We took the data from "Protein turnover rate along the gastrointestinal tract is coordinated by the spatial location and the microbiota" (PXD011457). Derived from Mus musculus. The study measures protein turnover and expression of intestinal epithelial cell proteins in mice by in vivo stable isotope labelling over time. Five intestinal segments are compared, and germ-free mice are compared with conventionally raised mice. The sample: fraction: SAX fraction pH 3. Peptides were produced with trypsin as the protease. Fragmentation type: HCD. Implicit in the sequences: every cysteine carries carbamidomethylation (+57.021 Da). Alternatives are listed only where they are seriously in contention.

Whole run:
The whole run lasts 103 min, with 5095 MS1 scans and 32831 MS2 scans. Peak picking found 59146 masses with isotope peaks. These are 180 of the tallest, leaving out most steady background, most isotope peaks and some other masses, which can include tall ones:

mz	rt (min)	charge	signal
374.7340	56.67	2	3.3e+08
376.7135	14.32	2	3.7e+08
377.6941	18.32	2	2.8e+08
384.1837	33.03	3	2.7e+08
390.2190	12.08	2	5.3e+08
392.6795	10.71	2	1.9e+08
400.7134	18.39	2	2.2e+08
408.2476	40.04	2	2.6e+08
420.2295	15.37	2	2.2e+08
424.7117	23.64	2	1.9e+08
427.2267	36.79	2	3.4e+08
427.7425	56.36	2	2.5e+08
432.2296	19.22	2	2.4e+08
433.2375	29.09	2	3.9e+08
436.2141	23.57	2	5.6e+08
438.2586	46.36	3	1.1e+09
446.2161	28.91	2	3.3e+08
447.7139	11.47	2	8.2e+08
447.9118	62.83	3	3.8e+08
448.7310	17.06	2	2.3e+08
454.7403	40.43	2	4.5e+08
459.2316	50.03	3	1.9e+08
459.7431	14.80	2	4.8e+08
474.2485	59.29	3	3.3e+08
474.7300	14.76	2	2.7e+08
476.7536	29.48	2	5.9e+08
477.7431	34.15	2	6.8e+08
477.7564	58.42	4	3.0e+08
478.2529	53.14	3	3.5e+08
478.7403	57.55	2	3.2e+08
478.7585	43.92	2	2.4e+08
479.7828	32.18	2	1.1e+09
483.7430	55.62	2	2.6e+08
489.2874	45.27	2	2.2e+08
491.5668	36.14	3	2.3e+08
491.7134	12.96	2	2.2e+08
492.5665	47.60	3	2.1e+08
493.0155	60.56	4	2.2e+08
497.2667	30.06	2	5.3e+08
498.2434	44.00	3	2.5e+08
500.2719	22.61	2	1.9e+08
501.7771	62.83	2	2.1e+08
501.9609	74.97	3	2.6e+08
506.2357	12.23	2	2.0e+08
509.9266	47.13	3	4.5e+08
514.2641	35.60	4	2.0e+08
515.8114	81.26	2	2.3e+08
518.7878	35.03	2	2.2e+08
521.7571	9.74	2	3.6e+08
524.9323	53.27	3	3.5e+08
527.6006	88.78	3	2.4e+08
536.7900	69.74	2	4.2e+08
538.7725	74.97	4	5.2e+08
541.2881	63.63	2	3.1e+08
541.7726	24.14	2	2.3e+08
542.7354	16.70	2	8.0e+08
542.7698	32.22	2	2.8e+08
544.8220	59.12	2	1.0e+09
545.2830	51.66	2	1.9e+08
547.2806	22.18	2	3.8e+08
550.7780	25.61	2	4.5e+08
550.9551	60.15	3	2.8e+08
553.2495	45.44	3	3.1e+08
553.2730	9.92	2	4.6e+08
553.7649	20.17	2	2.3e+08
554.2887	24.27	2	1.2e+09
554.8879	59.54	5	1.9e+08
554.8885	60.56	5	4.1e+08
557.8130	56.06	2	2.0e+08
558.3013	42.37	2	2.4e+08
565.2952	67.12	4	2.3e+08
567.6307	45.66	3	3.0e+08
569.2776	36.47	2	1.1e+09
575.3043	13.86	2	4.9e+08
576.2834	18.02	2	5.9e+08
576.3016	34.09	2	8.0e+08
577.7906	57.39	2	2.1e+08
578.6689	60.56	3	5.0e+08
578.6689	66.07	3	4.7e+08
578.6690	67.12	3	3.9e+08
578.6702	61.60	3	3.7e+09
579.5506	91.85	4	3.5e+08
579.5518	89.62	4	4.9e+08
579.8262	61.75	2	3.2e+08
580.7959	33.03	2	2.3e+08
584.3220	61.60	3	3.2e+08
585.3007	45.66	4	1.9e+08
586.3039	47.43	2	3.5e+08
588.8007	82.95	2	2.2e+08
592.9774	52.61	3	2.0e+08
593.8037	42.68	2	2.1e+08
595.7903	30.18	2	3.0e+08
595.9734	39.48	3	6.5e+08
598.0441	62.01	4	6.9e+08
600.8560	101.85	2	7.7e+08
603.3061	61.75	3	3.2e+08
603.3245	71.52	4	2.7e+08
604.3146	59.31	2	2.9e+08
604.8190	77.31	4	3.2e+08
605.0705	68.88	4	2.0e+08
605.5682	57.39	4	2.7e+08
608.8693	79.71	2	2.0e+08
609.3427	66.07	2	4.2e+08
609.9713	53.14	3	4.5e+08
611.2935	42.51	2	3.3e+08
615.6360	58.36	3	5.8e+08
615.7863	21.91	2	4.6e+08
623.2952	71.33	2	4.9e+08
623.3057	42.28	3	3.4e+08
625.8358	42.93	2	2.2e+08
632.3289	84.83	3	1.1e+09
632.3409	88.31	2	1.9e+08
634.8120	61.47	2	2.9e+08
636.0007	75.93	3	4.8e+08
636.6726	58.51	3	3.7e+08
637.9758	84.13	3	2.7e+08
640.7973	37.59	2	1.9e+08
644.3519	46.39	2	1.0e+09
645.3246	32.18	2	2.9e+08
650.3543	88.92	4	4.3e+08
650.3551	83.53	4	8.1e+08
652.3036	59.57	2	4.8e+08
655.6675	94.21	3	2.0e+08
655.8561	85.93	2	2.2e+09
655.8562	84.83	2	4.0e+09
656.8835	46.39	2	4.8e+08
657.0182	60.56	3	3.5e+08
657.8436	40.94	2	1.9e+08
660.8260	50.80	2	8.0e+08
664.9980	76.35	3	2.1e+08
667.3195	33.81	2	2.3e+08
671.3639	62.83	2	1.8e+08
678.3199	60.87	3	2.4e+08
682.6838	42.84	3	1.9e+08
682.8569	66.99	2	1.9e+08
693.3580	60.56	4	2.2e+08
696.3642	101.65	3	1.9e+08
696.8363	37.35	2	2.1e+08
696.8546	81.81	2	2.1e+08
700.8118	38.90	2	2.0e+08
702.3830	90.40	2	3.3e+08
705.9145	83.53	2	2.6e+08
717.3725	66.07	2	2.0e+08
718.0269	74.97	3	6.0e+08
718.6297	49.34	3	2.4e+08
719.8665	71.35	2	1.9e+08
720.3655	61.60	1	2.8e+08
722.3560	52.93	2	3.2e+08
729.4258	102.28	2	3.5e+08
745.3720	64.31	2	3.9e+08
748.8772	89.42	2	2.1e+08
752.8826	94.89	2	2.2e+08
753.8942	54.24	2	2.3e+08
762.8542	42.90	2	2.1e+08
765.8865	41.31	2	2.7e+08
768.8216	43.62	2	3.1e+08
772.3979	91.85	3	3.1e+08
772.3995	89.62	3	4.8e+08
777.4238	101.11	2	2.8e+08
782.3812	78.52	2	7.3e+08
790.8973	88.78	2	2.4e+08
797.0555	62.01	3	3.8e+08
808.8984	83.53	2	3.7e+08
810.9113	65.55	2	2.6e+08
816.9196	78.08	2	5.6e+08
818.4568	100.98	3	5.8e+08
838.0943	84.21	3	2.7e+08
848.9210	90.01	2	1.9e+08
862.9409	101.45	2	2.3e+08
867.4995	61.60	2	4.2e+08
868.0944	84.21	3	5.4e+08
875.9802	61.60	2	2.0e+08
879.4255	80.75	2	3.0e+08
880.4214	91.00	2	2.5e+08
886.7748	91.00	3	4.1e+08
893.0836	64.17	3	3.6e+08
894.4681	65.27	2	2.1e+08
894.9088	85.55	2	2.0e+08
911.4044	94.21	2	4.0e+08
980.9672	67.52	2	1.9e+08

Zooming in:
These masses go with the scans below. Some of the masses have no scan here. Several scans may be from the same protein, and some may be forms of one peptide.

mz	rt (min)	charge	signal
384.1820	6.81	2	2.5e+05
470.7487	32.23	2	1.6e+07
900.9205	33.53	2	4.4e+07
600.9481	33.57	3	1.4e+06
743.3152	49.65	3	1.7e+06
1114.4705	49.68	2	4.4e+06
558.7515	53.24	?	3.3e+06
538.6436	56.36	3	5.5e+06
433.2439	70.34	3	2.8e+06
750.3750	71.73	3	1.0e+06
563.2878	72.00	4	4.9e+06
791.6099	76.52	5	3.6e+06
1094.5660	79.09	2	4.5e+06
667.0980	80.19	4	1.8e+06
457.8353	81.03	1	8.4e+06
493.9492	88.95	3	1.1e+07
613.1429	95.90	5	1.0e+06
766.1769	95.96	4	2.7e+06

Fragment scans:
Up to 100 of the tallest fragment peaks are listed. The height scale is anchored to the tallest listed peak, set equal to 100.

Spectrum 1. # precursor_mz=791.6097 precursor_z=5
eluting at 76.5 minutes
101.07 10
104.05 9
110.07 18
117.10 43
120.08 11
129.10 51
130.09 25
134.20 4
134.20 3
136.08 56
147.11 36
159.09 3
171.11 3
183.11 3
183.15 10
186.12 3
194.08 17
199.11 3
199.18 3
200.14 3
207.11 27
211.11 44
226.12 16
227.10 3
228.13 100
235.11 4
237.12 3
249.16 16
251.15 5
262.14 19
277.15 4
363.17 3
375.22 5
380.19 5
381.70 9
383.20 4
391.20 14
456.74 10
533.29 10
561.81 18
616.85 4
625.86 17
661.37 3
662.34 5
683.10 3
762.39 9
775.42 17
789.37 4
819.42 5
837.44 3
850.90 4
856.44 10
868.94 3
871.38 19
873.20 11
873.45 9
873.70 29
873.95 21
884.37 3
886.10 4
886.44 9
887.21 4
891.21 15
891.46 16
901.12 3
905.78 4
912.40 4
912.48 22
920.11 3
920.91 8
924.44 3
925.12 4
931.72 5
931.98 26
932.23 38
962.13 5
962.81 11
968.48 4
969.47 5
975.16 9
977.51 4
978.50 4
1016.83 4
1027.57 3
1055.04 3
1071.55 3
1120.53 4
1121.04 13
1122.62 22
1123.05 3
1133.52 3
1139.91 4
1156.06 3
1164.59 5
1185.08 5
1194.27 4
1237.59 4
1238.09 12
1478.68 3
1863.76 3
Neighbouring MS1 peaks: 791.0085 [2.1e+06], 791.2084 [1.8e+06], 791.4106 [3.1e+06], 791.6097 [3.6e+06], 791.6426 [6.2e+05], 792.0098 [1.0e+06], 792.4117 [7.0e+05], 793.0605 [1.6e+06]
Top candidate: VQYAPERPGPQPTAETTRQFLMSDKPLHLEASLDK isolated at M+3
Posterior probability: 90%
Source protein: Beta-arrestin-1 (Arrb1, Q8BWG8)
Explained peaks:
y_1: 147.11
y_2: 262.14
y_3: 375.22
y_5: 533.29
y_6: 662.34
y_7: 775.42
y_8: 912.48
y_8²⁺: 456.74
y_10: 1122.62
y_10²⁺: 561.81
y_11²⁺: 625.86
b_2: 228.13
b_3: 391.20
y_1-H2O: 129.10
y_1-NH3: 130.09
y_11-H2O²⁺: 616.85
y_17-H2O²⁺: 977.51
b_2-NH3: 211.11
a_2: 200.14
internal PT-CO: 171.11
internal PT: 199.11
internal YA-CO: 207.11
internal PQ: 226.12
internal PE: 227.10
internal YA: 235.11
internal LH: 251.15
internal QYA: 363.17
internal HLE: 380.19
internal PER: 383.20
internal PLHLEA: 661.37
Imm-Q: 101.07
Imm-M: 104.05
Imm-H: 110.07
Imm-F: 120.08
Imm-Y: 136.08

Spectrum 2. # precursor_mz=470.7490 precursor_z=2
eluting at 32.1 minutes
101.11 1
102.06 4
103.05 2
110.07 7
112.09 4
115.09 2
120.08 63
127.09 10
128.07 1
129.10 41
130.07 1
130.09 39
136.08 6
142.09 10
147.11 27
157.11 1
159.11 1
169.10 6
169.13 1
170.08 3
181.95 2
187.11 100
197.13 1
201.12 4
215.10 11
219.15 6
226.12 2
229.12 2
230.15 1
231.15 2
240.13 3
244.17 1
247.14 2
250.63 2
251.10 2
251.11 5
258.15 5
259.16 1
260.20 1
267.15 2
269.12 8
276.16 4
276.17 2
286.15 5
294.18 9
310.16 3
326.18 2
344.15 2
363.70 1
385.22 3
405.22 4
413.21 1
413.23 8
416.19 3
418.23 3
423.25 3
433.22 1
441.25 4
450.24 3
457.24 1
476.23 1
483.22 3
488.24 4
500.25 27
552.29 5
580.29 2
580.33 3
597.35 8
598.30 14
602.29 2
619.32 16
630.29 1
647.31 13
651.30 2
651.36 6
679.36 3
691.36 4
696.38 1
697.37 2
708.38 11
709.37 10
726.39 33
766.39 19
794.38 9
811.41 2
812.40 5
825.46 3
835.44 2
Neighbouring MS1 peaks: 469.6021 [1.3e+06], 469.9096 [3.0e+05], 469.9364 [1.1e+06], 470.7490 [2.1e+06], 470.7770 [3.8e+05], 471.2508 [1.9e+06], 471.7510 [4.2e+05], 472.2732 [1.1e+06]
Top candidate: DVERFFK
Posterior probability: 99%
Source protein: Serine/arginine-rich splicing factor 5 (Srsf5, O35326) (or a close relative)
Explained peaks:
y_1: 147.11
y_2: 294.18
y_3: 441.25
y_4: 597.35
y_5: 726.39
y_5²⁺: 363.70
y_6: 825.46
y_6²⁺: 413.23
b_2: 215.10
b_3: 344.15
b_4: 500.25
b_4²⁺: 250.63
b_5: 647.31
b_6: 794.38
y_1-H2O: 129.10
y_1-NH3: 130.09
y_2-H2O: 276.17
y_4-NH3: 580.33
y_5-H2O: 708.38
y_5-NH3: 709.37
b_4-NH3: 483.22
b_5-NH3: 630.29
a_2: 187.11
a_5: 619.32
a_6: 766.39
internal VE-CO: 201.12
internal VE: 229.12
internal ER: 286.15
internal VER: 385.22
internal ERF: 433.22
internal ERFF: 580.29
Imm-K: 101.11
Imm-E: 102.06
Imm-R-NH3: 112.09
Imm-F: 120.08

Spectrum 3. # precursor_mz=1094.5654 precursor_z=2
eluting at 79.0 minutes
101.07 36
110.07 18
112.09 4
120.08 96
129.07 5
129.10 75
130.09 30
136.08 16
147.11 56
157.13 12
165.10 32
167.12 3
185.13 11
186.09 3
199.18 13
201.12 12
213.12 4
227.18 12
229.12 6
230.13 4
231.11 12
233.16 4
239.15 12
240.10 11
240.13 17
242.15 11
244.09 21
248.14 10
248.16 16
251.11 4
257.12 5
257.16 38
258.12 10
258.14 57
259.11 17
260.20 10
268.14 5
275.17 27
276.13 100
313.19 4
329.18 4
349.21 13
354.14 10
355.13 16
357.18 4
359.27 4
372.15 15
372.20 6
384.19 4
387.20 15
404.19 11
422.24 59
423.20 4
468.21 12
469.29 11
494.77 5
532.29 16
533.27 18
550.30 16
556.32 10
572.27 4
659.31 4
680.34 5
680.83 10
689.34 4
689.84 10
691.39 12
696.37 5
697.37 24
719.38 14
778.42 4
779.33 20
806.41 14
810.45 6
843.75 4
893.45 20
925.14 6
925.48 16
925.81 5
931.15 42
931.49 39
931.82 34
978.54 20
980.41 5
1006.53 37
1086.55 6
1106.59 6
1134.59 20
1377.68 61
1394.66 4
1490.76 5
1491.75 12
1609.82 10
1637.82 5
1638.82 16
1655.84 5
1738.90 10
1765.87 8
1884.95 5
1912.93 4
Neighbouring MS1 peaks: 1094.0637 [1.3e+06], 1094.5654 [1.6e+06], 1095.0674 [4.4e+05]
Top candidate: ALQRSYSSLQQDIFQFQK isolated at M+1
Posterior probability: 99%
Source protein: Golgi membrane protein 1 (Golm1, Q91XA2)
Explained peaks:
y_1: 147.11
y_2: 275.17
y_3: 422.24
y_4: 550.30
y_5: 697.37
y_6: 810.45
y_7: 925.48
b_2: 185.13
b_3: 313.19
b_4: 469.29
b_5: 556.32
b_6: 719.38
b_7: 806.41
b_8: 893.45
b_9: 1006.53
b_10: 1134.59
b_12: 1377.68
b_12²⁺: 689.34
b_13: 1490.76
b_14: 1637.82
b_15: 1765.87
y_1-H2O: 129.10
y_1-NH3: 130.09
y_2-H2O: 257.16
y_2-NH3: 258.14
y_4-H2O: 532.29
y_4-NH3: 533.27
y_5-NH3: 680.34
b_2-H2O: 167.12
b_9-H2O²⁺: 494.77
b_12-NH3²⁺: 680.83
a_2: 157.13
a_6: 691.39
a_7: 778.42
a_9: 978.54
a_10: 1106.59
a_14: 1609.82
internal SL: 201.12
internal DI: 229.12
internal LQ: 242.15
internal QD: 244.09
internal FQ-CO: 248.14
internal QQ: 257.12
internal FQ: 276.13
internal SLQ: 329.18
internal QDI: 357.18
internal QQD: 372.15
internal QRS: 372.20
internal QFQ: 404.19
internal FQF: 423.20
Imm-Q: 101.07
Imm-R-NH3: 112.09
Imm-F: 120.08
Imm-Y: 136.08
b_12²⁺+i: 689.84
b_13+i: 1491.75
b_14+i: 1638.82

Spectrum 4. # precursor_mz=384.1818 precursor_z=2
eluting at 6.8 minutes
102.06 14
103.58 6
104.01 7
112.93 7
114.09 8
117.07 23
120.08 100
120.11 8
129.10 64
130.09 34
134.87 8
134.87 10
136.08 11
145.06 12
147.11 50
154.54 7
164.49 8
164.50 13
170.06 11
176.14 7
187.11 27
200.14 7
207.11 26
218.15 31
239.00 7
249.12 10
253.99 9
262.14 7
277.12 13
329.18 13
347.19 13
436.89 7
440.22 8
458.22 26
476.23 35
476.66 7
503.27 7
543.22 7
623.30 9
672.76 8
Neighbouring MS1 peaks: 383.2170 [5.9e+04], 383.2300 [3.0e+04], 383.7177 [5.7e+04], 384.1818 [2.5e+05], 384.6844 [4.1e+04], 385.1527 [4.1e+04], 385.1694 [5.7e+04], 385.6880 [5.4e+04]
Top candidate: GSFEEAK
Posterior probability: 99%
Source protein: Tetratricopeptide repeat protein 7A (Ttc7a, Q8BGB2)
Explained peaks:
y_1: 147.11
y_2: 218.15
y_3: 347.19
y_4: 476.23
y_5: 623.30
b_2: 145.06
y_1-H2O: 129.10
y_1-NH3: 130.09
y_2-H2O: 200.14
y_3-H2O: 329.18
y_4-H2O: 458.22
a_2: 117.07
internal FE-CO: 249.12
internal FE: 277.12
Imm-E: 102.06
Imm-F: 120.08

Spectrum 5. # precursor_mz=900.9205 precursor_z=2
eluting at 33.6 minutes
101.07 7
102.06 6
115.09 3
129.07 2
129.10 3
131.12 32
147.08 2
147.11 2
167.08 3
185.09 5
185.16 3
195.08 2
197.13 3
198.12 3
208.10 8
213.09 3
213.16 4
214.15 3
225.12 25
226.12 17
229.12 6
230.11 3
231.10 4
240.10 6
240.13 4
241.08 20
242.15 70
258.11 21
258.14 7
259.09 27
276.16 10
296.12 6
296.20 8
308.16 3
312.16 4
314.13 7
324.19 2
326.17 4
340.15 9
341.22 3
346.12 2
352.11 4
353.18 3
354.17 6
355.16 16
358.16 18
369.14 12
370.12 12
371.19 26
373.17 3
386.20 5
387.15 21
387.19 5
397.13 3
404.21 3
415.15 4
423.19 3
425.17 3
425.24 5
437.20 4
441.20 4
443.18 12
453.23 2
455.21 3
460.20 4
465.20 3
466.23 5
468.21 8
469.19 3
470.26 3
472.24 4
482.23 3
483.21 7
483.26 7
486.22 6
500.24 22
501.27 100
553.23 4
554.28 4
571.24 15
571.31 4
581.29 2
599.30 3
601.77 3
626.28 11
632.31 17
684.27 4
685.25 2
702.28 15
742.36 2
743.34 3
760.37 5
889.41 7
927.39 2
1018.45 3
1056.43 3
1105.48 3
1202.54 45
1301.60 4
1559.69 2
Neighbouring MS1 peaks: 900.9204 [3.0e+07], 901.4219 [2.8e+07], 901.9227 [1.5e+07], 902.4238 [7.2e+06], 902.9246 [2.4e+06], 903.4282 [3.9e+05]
Top candidate: LQEEVPSEEQMPQEK
Posterior probability: 99%
Source protein: Golgi membrane protein 1 (Golm1, Q91XA2)
Explained peaks:
y_1: 147.11
y_2: 276.16
y_3: 404.21
y_4: 501.27
y_5: 632.31
y_6: 760.37
y_7: 889.41
y_8: 1018.45
y_9: 1105.48
y_10: 1202.54
y_10²⁺: 601.77
y_11: 1301.60
y_13: 1559.69
b_2: 242.15
b_3: 371.19
b_4: 500.24
b_5: 599.30
y_1-H2O: 129.10
y_2-H2O: 258.14
y_3-H2O: 386.20
y_3-NH3: 387.19
y_4-H2O: 483.26
y_6-H2O: 742.36
y_6-NH3: 743.34
b_2-NH3: 225.12
b_3-H2O: 353.18
b_3-NH3: 354.17
b_4-H2O: 482.23
b_4-NH3: 483.21
b_5-H2O: 581.29
a_2: 214.15
a_4: 472.24
a_5: 571.31
internal PS-H2O: 167.08
internal PS: 185.09
internal VP: 197.13
internal PQ-CO: 198.12
internal PQ: 226.12
internal EV: 229.12
internal QE-CO: 230.11
internal EE-CO: 231.10
internal QE-H2O: 240.10
internal EE-H2O: 241.08
internal QE: 258.11
internal EE: 259.09
internal PSE-H2O: 296.12
internal EVP-H2O: 308.16
internal PSE: 314.13
internal EVP: 326.17
internal EEV-H2O: 340.15
internal SEE: 346.12
internal PQE: 355.16
internal EEV: 358.16
internal QEE-H2O: 369.14
internal QEE: 387.15
internal PSEE: 443.18
internal EEVP: 455.21
internal QEEV: 486.22
internal PSEEQ: 571.24
internal PSEEQM: 702.28
Imm-Q: 101.07
Imm-E: 102.06

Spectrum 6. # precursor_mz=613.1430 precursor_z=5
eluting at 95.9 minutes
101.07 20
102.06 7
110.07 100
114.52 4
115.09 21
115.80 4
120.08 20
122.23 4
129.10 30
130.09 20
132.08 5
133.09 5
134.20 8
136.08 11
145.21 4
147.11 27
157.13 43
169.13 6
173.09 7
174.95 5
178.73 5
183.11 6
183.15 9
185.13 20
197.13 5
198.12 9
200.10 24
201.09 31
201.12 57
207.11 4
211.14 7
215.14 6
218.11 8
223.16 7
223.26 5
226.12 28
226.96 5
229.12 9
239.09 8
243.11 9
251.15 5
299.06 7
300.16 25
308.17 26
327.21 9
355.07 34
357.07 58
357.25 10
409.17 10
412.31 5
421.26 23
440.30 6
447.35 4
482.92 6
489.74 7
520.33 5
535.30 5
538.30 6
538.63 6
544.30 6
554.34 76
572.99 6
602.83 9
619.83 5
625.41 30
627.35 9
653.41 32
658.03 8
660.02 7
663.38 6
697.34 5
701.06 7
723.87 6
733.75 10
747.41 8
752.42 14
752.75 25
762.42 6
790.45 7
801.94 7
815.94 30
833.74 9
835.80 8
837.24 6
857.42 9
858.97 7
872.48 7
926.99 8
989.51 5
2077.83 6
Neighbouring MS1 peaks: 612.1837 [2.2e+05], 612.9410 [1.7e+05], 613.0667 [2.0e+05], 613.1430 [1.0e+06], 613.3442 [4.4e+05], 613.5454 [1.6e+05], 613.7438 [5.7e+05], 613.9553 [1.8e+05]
Top candidate: RGIINVPVGSERQSHILNQVGIHIPQQA isolated at M+1
Posterior probability: 90%
Source protein: Golgi membrane protein 1 (Golm1, Q91XA2)
Explained peaks:
y_2: 218.11
y_11²⁺: 602.83
b_3: 327.21
b_4: 440.30
b_5: 554.34
b_6: 653.41
b_14²⁺: 747.41
b_15²⁺: 815.94
b_15³⁺: 544.30
b_16²⁺: 872.48
b_21³⁺: 752.42
b_23³⁺: 835.80
y_2-H2O: 200.10
y_2-NH3: 201.09
a_4: 412.31
a_6: 625.41
internal GIH: 308.17
internal GIHI: 421.26
Imm-Q: 101.07
Imm-E: 102.06
Imm-H: 110.07
b_21³⁺+i: 752.75

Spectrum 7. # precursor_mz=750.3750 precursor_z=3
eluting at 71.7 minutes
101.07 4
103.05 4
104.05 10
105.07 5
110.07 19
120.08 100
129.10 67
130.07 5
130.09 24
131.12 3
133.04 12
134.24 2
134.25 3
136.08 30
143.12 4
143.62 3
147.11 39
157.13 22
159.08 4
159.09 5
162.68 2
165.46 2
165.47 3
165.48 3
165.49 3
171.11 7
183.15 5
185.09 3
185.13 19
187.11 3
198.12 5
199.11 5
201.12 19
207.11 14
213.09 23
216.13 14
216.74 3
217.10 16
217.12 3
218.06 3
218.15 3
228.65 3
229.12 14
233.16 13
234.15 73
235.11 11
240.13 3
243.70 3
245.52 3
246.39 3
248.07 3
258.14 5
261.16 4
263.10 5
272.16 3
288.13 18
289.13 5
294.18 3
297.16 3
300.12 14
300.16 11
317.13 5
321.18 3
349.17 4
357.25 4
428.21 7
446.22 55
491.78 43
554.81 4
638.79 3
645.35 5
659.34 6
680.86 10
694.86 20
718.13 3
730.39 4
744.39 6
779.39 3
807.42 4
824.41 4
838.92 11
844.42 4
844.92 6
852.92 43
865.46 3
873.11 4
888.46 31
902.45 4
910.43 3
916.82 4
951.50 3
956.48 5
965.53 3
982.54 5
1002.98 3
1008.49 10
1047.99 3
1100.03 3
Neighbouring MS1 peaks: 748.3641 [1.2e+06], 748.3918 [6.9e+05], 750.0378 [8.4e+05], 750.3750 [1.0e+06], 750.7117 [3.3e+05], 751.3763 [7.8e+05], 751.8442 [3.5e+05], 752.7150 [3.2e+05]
Top candidate: VNDRRILDGMFAVCGVPDSK
Posterior probability: 99%
Source protein: Histidine--tRNA ligase, cytoplasmic (Hars1, Q61035)
Explained peaks:
y_1: 147.11
y_2: 234.15
y_3: 349.17
y_4: 446.22
b_5²⁺: 321.18
b_8: 982.54
b_8²⁺: 491.78
b_11²⁺: 659.34
b_12²⁺: 694.86
b_13²⁺: 744.39
b_14²⁺: 824.41
b_15²⁺: 852.92
b_16²⁺: 902.45
b_18²⁺: 1008.49
y_1-H2O: 129.10
y_1-NH3: 130.09
y_2-H2O: 216.13
y_2-NH3: 217.12
y_4-H2O: 428.21
internal AV-CO: 143.12
internal AV: 171.11
internal PD-CO: 185.09
internal LD-CO: 201.12
internal PD: 213.09
internal CG: 218.06
internal LD: 229.12
internal PDS: 300.12
internal VCG: 317.13
Imm-M: 104.05
Imm-F: 120.08
Imm-C(cam): 133.04

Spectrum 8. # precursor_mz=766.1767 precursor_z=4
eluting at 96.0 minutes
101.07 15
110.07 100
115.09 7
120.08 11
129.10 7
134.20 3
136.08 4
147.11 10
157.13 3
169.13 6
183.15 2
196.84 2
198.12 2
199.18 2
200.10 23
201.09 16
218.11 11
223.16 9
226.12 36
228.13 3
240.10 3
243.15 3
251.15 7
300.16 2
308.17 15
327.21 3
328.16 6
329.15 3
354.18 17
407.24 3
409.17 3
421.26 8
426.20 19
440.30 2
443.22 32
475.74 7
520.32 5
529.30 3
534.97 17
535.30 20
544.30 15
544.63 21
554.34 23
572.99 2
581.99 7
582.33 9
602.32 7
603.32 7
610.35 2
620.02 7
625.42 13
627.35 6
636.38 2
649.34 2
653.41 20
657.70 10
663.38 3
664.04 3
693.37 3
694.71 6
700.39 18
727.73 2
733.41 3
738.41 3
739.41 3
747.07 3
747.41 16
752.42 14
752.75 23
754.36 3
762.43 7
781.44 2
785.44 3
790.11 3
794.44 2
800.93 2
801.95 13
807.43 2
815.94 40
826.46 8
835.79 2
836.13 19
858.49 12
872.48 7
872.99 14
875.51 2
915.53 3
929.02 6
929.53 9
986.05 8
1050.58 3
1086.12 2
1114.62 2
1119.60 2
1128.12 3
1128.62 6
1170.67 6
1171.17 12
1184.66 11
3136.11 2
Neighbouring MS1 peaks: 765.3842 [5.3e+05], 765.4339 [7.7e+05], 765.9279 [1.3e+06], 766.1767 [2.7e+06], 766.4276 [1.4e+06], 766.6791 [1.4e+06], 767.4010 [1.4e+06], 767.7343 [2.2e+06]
Top candidate: RGIINVPVGSERQSHILNQVGIHIPQQA isolated at M+1
Posterior probability: 98%
Source protein: Golgi membrane protein 1 (Golm1, Q91XA2)
Explained peaks:
y_2: 218.11
y_4: 443.22
y_6: 693.37
b_3: 327.21
b_4: 440.30
b_5: 554.34
b_6: 653.41
b_14²⁺: 747.41
b_15²⁺: 815.94
b_15³⁺: 544.30
b_16²⁺: 872.48
b_16³⁺: 581.99
b_17²⁺: 929.02
b_18²⁺: 986.05
b_18³⁺: 657.70
b_19³⁺: 700.39
b_20³⁺: 733.41
b_21²⁺: 1128.12
b_21³⁺: 752.42
b_22²⁺: 1184.66
b_22³⁺: 790.11
b_23³⁺: 835.79
y_2-H2O: 200.10
y_2-NH3: 201.09
y_3-H2O: 328.16
y_3-NH3: 329.15
y_4-NH3: 426.20
b_6-NH3: 636.38
b_14-H2O²⁺: 738.41
b_15-NH3²⁺: 807.43
b_21-NH3²⁺: 1119.60
a_6: 625.42
internal PQ-CO: 198.12
internal HI-CO: 223.16
internal PQ: 226.12
internal IN: 228.13
internal HI: 251.15
internal GIH: 308.17
internal PQQ: 354.18
internal VGIH: 407.24
internal GIHI: 421.26
Imm-Q: 101.07
Imm-H: 110.07
b_15³⁺+i: 544.63
b_16³⁺+i: 582.33
b_21³⁺+i: 752.75
b_23³⁺+i: 836.13
b_16²⁺+i: 872.99
b_17²⁺+i: 929.53
b_21²⁺+i: 1128.62

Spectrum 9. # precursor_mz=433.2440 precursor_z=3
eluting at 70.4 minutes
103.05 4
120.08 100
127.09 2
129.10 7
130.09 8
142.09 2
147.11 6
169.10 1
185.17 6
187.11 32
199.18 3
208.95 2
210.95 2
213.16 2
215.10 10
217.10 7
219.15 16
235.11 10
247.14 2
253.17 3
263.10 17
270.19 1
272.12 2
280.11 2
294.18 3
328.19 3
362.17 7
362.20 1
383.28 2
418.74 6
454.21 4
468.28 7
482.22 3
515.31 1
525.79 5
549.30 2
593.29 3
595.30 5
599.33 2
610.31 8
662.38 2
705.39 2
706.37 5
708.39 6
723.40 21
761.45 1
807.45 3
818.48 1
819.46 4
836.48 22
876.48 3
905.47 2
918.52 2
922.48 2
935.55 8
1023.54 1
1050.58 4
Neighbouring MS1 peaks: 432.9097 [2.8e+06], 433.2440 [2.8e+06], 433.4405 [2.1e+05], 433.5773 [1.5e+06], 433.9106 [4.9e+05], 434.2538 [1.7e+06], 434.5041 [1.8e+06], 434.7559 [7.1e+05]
Top candidate: VFDVIIRCFK isolated at M+1
Posterior probability: 99%
Source protein: Histidine--tRNA ligase, cytoplasmic (Hars1, Q61035)
Explained peaks:
y_1: 147.11
y_2: 294.18
y_3: 454.21
y_4: 610.31
y_5: 723.40
y_5²⁺: 362.20
y_6: 836.48
y_6²⁺: 418.74
y_7: 935.55
y_7²⁺: 468.28
y_8: 1050.58
y_8²⁺: 525.79
y_9²⁺: 599.33
b_2: 247.14
b_3: 362.17
y_1-H2O: 129.10
y_1-NH3: 130.09
y_4-NH3: 593.29
y_5-NH3: 706.37
y_6-NH3: 819.46
y_7-NH3: 918.52
a_2: 219.15
internal VI-CO: 185.17
internal DV-CO: 187.11
internal VI: 213.16
internal DV: 215.10
internal FD-CO: 235.11
internal FD: 263.10
internal IR: 270.19
internal DVI: 328.19
internal IIR: 383.28
Imm-F: 120.08

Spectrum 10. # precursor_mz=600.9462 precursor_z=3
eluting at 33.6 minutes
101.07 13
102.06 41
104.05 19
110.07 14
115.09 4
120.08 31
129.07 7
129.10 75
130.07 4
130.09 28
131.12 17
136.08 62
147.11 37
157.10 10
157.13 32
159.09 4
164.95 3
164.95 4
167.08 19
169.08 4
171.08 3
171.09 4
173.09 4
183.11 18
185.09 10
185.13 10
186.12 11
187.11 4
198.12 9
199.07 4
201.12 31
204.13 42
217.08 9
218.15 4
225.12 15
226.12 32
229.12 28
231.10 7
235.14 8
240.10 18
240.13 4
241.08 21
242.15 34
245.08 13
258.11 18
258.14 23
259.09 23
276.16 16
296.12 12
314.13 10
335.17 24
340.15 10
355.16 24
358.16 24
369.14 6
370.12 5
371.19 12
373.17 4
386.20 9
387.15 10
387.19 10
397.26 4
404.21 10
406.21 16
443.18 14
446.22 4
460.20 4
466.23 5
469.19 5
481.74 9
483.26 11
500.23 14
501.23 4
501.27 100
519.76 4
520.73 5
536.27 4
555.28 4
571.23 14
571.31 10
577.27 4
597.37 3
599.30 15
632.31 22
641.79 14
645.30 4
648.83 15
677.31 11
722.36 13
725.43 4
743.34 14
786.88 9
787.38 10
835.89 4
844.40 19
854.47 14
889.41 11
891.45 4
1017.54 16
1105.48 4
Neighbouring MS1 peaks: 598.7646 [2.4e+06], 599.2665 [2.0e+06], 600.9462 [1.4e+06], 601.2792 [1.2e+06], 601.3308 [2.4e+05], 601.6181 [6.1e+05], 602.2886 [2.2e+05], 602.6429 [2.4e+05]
Same neutral mass as scan 5, in a different charge state and at about the same time. Recurring here: that scan's b_5, y_1, y_2, y_3, y_4, y_5, y_7 and y_9.
Top candidate: LQEEVPSEEQMPQEK
Posterior probability: 90%
Source protein: Golgi membrane protein 1 (Golm1, Q91XA2)
Explained peaks:
y_1: 147.11
y_2: 276.16
y_3: 404.21
y_4: 501.27
y_5: 632.31
y_7: 889.41
y_9: 1105.48
b_2: 242.15
b_3: 371.19
b_4: 500.23
b_5: 599.30
y_1-H2O: 129.10
y_1-NH3: 130.09
y_2-H2O: 258.14
y_3-H2O: 386.20
y_3-NH3: 387.19
y_4-H2O: 483.26
y_6-NH3: 743.34
b_2-NH3: 225.12
a_5: 571.31
internal PSE-H2O: 296.12
internal PSE: 314.13
internal EEV-H2O: 340.15
internal PQE: 355.16
internal EEV: 358.16
internal QEE-H2O: 369.14
internal QEE: 387.15
internal PSEE: 443.18
internal PSEEQ: 571.23
Imm-Q: 101.07
Imm-E: 102.06
Imm-M: 104.05

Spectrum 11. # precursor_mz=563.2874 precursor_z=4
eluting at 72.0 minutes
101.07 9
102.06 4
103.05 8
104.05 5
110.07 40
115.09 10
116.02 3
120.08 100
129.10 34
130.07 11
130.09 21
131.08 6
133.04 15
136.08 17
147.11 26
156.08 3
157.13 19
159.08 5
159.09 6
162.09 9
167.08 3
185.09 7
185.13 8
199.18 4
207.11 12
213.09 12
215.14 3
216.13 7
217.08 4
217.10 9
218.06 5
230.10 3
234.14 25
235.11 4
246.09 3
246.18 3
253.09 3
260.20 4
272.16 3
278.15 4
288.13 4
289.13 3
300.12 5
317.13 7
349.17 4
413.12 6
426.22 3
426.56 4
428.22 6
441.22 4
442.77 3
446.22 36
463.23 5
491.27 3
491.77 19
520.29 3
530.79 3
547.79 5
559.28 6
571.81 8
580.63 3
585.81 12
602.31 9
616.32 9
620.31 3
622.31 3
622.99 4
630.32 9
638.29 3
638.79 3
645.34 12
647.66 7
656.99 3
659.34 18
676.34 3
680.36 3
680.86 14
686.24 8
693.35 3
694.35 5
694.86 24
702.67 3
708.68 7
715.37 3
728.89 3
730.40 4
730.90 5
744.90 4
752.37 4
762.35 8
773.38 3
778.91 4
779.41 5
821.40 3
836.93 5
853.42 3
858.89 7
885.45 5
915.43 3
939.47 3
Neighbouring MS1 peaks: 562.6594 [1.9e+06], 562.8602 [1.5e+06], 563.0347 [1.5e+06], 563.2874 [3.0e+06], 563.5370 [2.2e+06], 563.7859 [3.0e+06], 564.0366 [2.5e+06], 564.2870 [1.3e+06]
Top candidate: VNDRRILDGMFAVCGVPDSK isolated at M+1
Posterior probability: 99%
Source protein: Histidine--tRNA ligase, cytoplasmic (Hars1, Q61035)
Explained peaks:
y_1: 147.11
y_2: 234.14
y_3: 349.17
y_4: 446.22
y_6: 602.31
y_7: 762.35
b_8²⁺: 491.77
b_9²⁺: 520.29
b_10²⁺: 585.81
b_11²⁺: 659.34
b_12²⁺: 694.86
y_1-H2O: 129.10
y_1-NH3: 130.09
y_2-H2O: 216.13
y_4-H2O: 428.22
internal PDS: 300.12
internal VCG: 317.13
Imm-M: 104.05
Imm-F: 120.08
Imm-C(cam): 133.04

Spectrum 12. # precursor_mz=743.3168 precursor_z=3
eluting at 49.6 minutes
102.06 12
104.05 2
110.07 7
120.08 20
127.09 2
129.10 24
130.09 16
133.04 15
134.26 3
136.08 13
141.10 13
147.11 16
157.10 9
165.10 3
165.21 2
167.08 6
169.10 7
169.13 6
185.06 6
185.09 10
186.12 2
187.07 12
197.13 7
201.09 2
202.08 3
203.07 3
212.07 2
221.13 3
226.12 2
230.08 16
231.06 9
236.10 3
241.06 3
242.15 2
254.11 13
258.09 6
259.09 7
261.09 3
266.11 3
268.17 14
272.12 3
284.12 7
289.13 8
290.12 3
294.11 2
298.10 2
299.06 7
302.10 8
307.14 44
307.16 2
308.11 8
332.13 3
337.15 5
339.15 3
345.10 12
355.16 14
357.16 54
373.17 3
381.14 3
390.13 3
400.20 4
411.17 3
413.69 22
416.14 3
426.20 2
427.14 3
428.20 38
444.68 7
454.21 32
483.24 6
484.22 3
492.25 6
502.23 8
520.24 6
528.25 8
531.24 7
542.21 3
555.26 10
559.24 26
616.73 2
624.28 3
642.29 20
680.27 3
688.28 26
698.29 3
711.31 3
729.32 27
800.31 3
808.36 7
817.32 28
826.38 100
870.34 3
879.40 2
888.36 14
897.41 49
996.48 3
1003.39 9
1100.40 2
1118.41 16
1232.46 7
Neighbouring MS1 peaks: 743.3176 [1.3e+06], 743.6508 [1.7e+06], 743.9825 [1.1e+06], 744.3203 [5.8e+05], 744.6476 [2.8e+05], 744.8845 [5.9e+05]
Top candidate: CPVAMEEADDNVAPSSTFCK
Posterior probability: 99%
Source protein: Beta-arrestin-1 (Arrb1, Q8BWG8)
Explained peaks:
y_1: 147.11
y_2: 307.14
y_3: 454.21
y_4: 555.26
y_5: 642.29
y_6: 729.32
y_7: 826.38
y_7²⁺: 413.69
y_8: 897.41
y_9: 996.48
b_2: 258.09
b_3: 357.16
b_4: 428.20
b_5: 559.24
b_6: 688.28
b_7: 817.32
b_8: 888.36
b_9: 1003.39
b_10: 1118.41
b_11: 1232.46
y_1-H2O: 129.10
y_1-NH3: 130.09
y_2-H2O: 289.13
y_2-NH3: 290.12
y_5-H2O: 624.28
y_6-H2O: 711.31
y_7-H2O: 808.36
y_8-H2O: 879.40
b_3-H2O: 339.15
b_8-H2O: 870.34
b_10-H2O: 1100.40
a_1: 133.04
a_4: 400.20
a_5: 531.24
internal AP-CO: 141.10
internal PS-CO: 157.10
internal PS-H2O: 167.08
internal AP: 169.10
internal PV-CO: 169.13
internal PS: 185.09
internal AD: 187.07
internal PV: 197.13
internal EA: 201.09
internal DN-CO: 202.08
internal DD-CO: 203.07
internal DN: 230.08
internal DD: 231.06
internal PSS-H2O: 254.11
internal EE: 259.09
internal ME: 261.09
internal PVA: 268.17
internal PSS: 272.12
internal ADD: 302.10
internal FC: 308.11
internal AME: 332.13
internal DDN: 345.10
internal PSST: 373.17
internal MEE: 390.13
internal ADDN: 416.14
internal PSSTF: 520.24
internal PVAME: 528.25
internal PSSTFC: 680.27
Imm-E: 102.06
Imm-M: 104.05
Imm-F: 120.08

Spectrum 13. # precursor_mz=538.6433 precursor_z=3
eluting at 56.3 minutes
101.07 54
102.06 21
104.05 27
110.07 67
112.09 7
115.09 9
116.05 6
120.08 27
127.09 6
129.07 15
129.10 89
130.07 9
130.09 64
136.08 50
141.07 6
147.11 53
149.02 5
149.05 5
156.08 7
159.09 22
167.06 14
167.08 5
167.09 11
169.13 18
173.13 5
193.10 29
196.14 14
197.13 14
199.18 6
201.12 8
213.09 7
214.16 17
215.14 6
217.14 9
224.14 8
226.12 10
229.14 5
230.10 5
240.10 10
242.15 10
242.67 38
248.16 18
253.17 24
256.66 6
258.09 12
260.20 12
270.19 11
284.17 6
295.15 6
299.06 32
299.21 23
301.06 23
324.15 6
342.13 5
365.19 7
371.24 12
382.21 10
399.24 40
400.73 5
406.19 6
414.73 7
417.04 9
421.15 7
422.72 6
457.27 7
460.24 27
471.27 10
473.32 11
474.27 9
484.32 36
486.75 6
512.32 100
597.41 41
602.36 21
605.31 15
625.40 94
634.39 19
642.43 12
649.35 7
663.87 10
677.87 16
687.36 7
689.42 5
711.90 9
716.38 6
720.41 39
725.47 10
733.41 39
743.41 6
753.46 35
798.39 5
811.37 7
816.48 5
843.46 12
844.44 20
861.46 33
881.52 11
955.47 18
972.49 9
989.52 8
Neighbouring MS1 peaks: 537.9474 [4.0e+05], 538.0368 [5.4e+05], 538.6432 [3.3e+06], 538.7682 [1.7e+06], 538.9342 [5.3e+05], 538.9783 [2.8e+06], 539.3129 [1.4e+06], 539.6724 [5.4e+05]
Top candidate: IRELLQQMERGLK
Posterior probability: 99%
Source protein: Glutathione S-transferase LANCL1 (Lancl1, O89112)
Explained peaks:
y_1: 147.11
y_2: 260.20
y_4: 473.32
y_5: 602.36
y_6: 733.41
y_7: 861.46
y_8: 989.52
b_2: 270.19
b_3: 399.24
b_4: 512.32
b_4²⁺: 256.66
b_5: 625.40
b_6: 753.46
b_7: 881.52
b_10²⁺: 649.35
b_11²⁺: 677.87
y_1-H2O: 129.10
y_1-NH3: 130.09
y_3-H2O: 299.21
y_6-NH3: 716.38
y_7-NH3: 844.44
y_7-NH3²⁺: 422.72
y_8-NH3: 972.49
y_8-NH3²⁺: 486.75
b_2-NH3: 253.17
b_2-NH3²⁺: 127.09
b_3-NH3: 382.21
a_3: 371.24
a_4: 484.32
a_5: 597.41
a_6: 725.47
Imm-Q: 101.07
Imm-E: 102.06
Imm-M: 104.05
Imm-R-NH3: 112.09

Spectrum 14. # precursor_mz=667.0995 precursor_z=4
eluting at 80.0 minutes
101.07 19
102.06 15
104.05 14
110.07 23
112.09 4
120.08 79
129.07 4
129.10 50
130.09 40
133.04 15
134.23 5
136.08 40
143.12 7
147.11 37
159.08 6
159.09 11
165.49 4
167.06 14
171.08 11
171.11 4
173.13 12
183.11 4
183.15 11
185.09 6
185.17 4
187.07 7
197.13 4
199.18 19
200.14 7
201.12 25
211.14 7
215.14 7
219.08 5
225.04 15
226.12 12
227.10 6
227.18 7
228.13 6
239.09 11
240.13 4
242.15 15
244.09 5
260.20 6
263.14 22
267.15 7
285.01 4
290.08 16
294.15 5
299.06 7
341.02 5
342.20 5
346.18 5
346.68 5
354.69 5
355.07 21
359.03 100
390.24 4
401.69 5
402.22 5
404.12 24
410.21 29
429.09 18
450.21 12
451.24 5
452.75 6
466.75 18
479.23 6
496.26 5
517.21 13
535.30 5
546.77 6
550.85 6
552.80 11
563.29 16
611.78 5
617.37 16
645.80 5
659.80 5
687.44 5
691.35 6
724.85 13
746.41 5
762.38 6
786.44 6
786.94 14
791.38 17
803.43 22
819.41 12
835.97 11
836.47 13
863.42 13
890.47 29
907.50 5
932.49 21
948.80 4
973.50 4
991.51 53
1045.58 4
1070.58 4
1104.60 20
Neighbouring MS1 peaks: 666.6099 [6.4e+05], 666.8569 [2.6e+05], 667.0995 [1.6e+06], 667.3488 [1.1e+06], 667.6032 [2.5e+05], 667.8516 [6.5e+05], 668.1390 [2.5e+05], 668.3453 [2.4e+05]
Top candidate: IPQSHIQQICENILTSGENLSRK
Posterior probability: 99%
Source protein: Glutathione S-transferase LANCL1 (Lancl1, O89112)
Explained peaks:
y_1: 147.11
y_3: 390.24
y_5: 617.37
y_6: 746.41
y_7: 803.43
y_7²⁺: 402.22
y_8: 890.47
y_9: 991.51
y_9²⁺: 496.26
y_10: 1104.60
y_10²⁺: 552.80
b_2: 211.14
b_5: 563.29
b_8: 932.49
b_8²⁺: 466.75
b_9: 1045.58
b_12²⁺: 724.85
y_1-H2O: 129.10
y_1-NH3: 130.09
y_9-H2O: 973.50
a_2: 183.15
a_5: 535.30
internal CEN: 404.12
internal PQSH: 450.21
internal ICEN: 517.21
internal PQSHIQ: 691.35
Imm-Q: 101.07
Imm-E: 102.06
Imm-H: 110.07
Imm-R-NH3: 112.09
Imm-C(cam): 133.04

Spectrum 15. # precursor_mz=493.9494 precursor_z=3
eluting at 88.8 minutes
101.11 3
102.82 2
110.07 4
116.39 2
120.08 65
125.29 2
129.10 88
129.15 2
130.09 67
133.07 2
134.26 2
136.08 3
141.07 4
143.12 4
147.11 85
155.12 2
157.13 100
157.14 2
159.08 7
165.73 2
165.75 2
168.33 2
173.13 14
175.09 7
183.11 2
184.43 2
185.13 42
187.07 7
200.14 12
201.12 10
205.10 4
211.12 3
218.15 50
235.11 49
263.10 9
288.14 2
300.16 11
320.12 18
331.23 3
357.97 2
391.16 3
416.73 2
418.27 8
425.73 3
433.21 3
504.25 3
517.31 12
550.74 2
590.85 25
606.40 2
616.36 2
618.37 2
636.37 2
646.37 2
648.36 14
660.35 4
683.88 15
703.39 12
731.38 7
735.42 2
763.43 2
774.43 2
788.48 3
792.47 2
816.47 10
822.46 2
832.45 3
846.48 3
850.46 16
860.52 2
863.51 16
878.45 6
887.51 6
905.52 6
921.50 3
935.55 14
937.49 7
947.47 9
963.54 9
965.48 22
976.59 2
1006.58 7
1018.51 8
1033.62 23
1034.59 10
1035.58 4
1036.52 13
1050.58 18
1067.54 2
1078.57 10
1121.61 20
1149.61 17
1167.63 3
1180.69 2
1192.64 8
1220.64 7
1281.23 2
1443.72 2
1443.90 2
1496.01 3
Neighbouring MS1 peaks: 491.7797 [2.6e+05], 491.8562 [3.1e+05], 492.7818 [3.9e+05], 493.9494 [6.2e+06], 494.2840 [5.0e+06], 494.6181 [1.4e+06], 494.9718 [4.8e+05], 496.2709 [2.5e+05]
Top candidate: LADFGLARAFSLAK
Posterior probability: 99%
Source protein: Cyclin-dependent kinase 9 (Cdk9, Q99J95)
Explained peaks:
y_1: 147.11
y_2: 218.15
y_3: 331.23
y_4: 418.27
y_6: 636.37
y_7: 792.47
y_8: 863.51
y_9: 976.59
y_10: 1033.62
y_10²⁺: 517.31
y_11: 1180.69
y_11²⁺: 590.85
y_12²⁺: 648.36
y_13²⁺: 683.88
b_2: 185.13
b_3: 300.16
b_5: 504.25
b_11: 1149.61
y_1-H2O: 129.10
y_1-NH3: 130.09
y_2-H2O: 200.14
y_2-NH3: 201.12
y_6-H2O: 618.37
y_8-NH3: 846.48
a_2: 157.13
a_11: 1121.61
internal AD-CO: 159.08
internal AD: 187.07
internal FG: 205.10
internal FS: 235.11
internal DF: 263.10
internal DFG: 320.12
internal ADFG: 391.16
internal DFGL: 433.21
Imm-K: 101.11
Imm-F: 120.08

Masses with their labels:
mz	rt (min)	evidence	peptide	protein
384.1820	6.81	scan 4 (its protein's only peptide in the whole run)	GSFEEAK	Ttc7a (rests on one peptide)
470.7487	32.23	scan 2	DVERFFK	Srsf5 (or a close relative)
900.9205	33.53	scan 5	LQEEVPSEEQMPQEK	Golm1
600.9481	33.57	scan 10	LQEEVPSEEQMPQEK	Golm1
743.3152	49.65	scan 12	CPVAMEEADDNVAPSSTFCK	Arrb1
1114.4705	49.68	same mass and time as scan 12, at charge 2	CPVAMEEADDNVAPSSTFCK	Arrb1
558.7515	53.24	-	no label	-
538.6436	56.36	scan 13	IRELLQQMERGLK	Lancl1
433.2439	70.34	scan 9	VFDVIIRCFK isolated at M+1	Hars1
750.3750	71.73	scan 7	VNDRRILDGMFAVCGVPDSK	Hars1
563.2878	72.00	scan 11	VNDRRILDGMFAVCGVPDSK isolated at M+1	Hars1
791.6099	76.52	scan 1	VQYAPERPGPQPTAETTRQFLMSDKPLHLEASLDK isolated at M+3	Arrb1
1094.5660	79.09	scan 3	ALQRSYSSLQQDIFQFQK isolated at M+1	Golm1
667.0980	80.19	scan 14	IPQSHIQQICENILTSGENLSRK	Lancl1
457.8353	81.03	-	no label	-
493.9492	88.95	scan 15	LADFGLARAFSLAK	Cdk9
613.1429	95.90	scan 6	RGIINVPVGSERQSHILNQVGIHIPQQA isolated at M+1	Golm1
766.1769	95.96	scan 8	RGIINVPVGSERQSHILNQVGIHIPQQA isolated at M+1	Golm1

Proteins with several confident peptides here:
- Scans 1 and 12: 2 peptides of Beta-arrestin-1 (Arrb1, Q8BWG8). These scans cover residues 171-205 and 251-270 of its 418 residues.
- Scans 3, 5, 6, 8 and 10: 3 peptides of Golgi membrane protein 1 (Golm1, Q91XA2). These scans cover residues 126-143, 207-221 and 366-393 of its 393 residues.
- Scans 7, 9 and 11: 2 peptides of Histidine--tRNA ligase, cytoplasmic (Hars1, Q61035). These scans cover residues 76-85 and 211-230 of its 509 residues.
- Scans 13 and 14: 2 peptides of Glutathione S-transferase LANCL1 (Lancl1, O89112). These scans cover residues 40-52 and 174-196 of its 399 residues.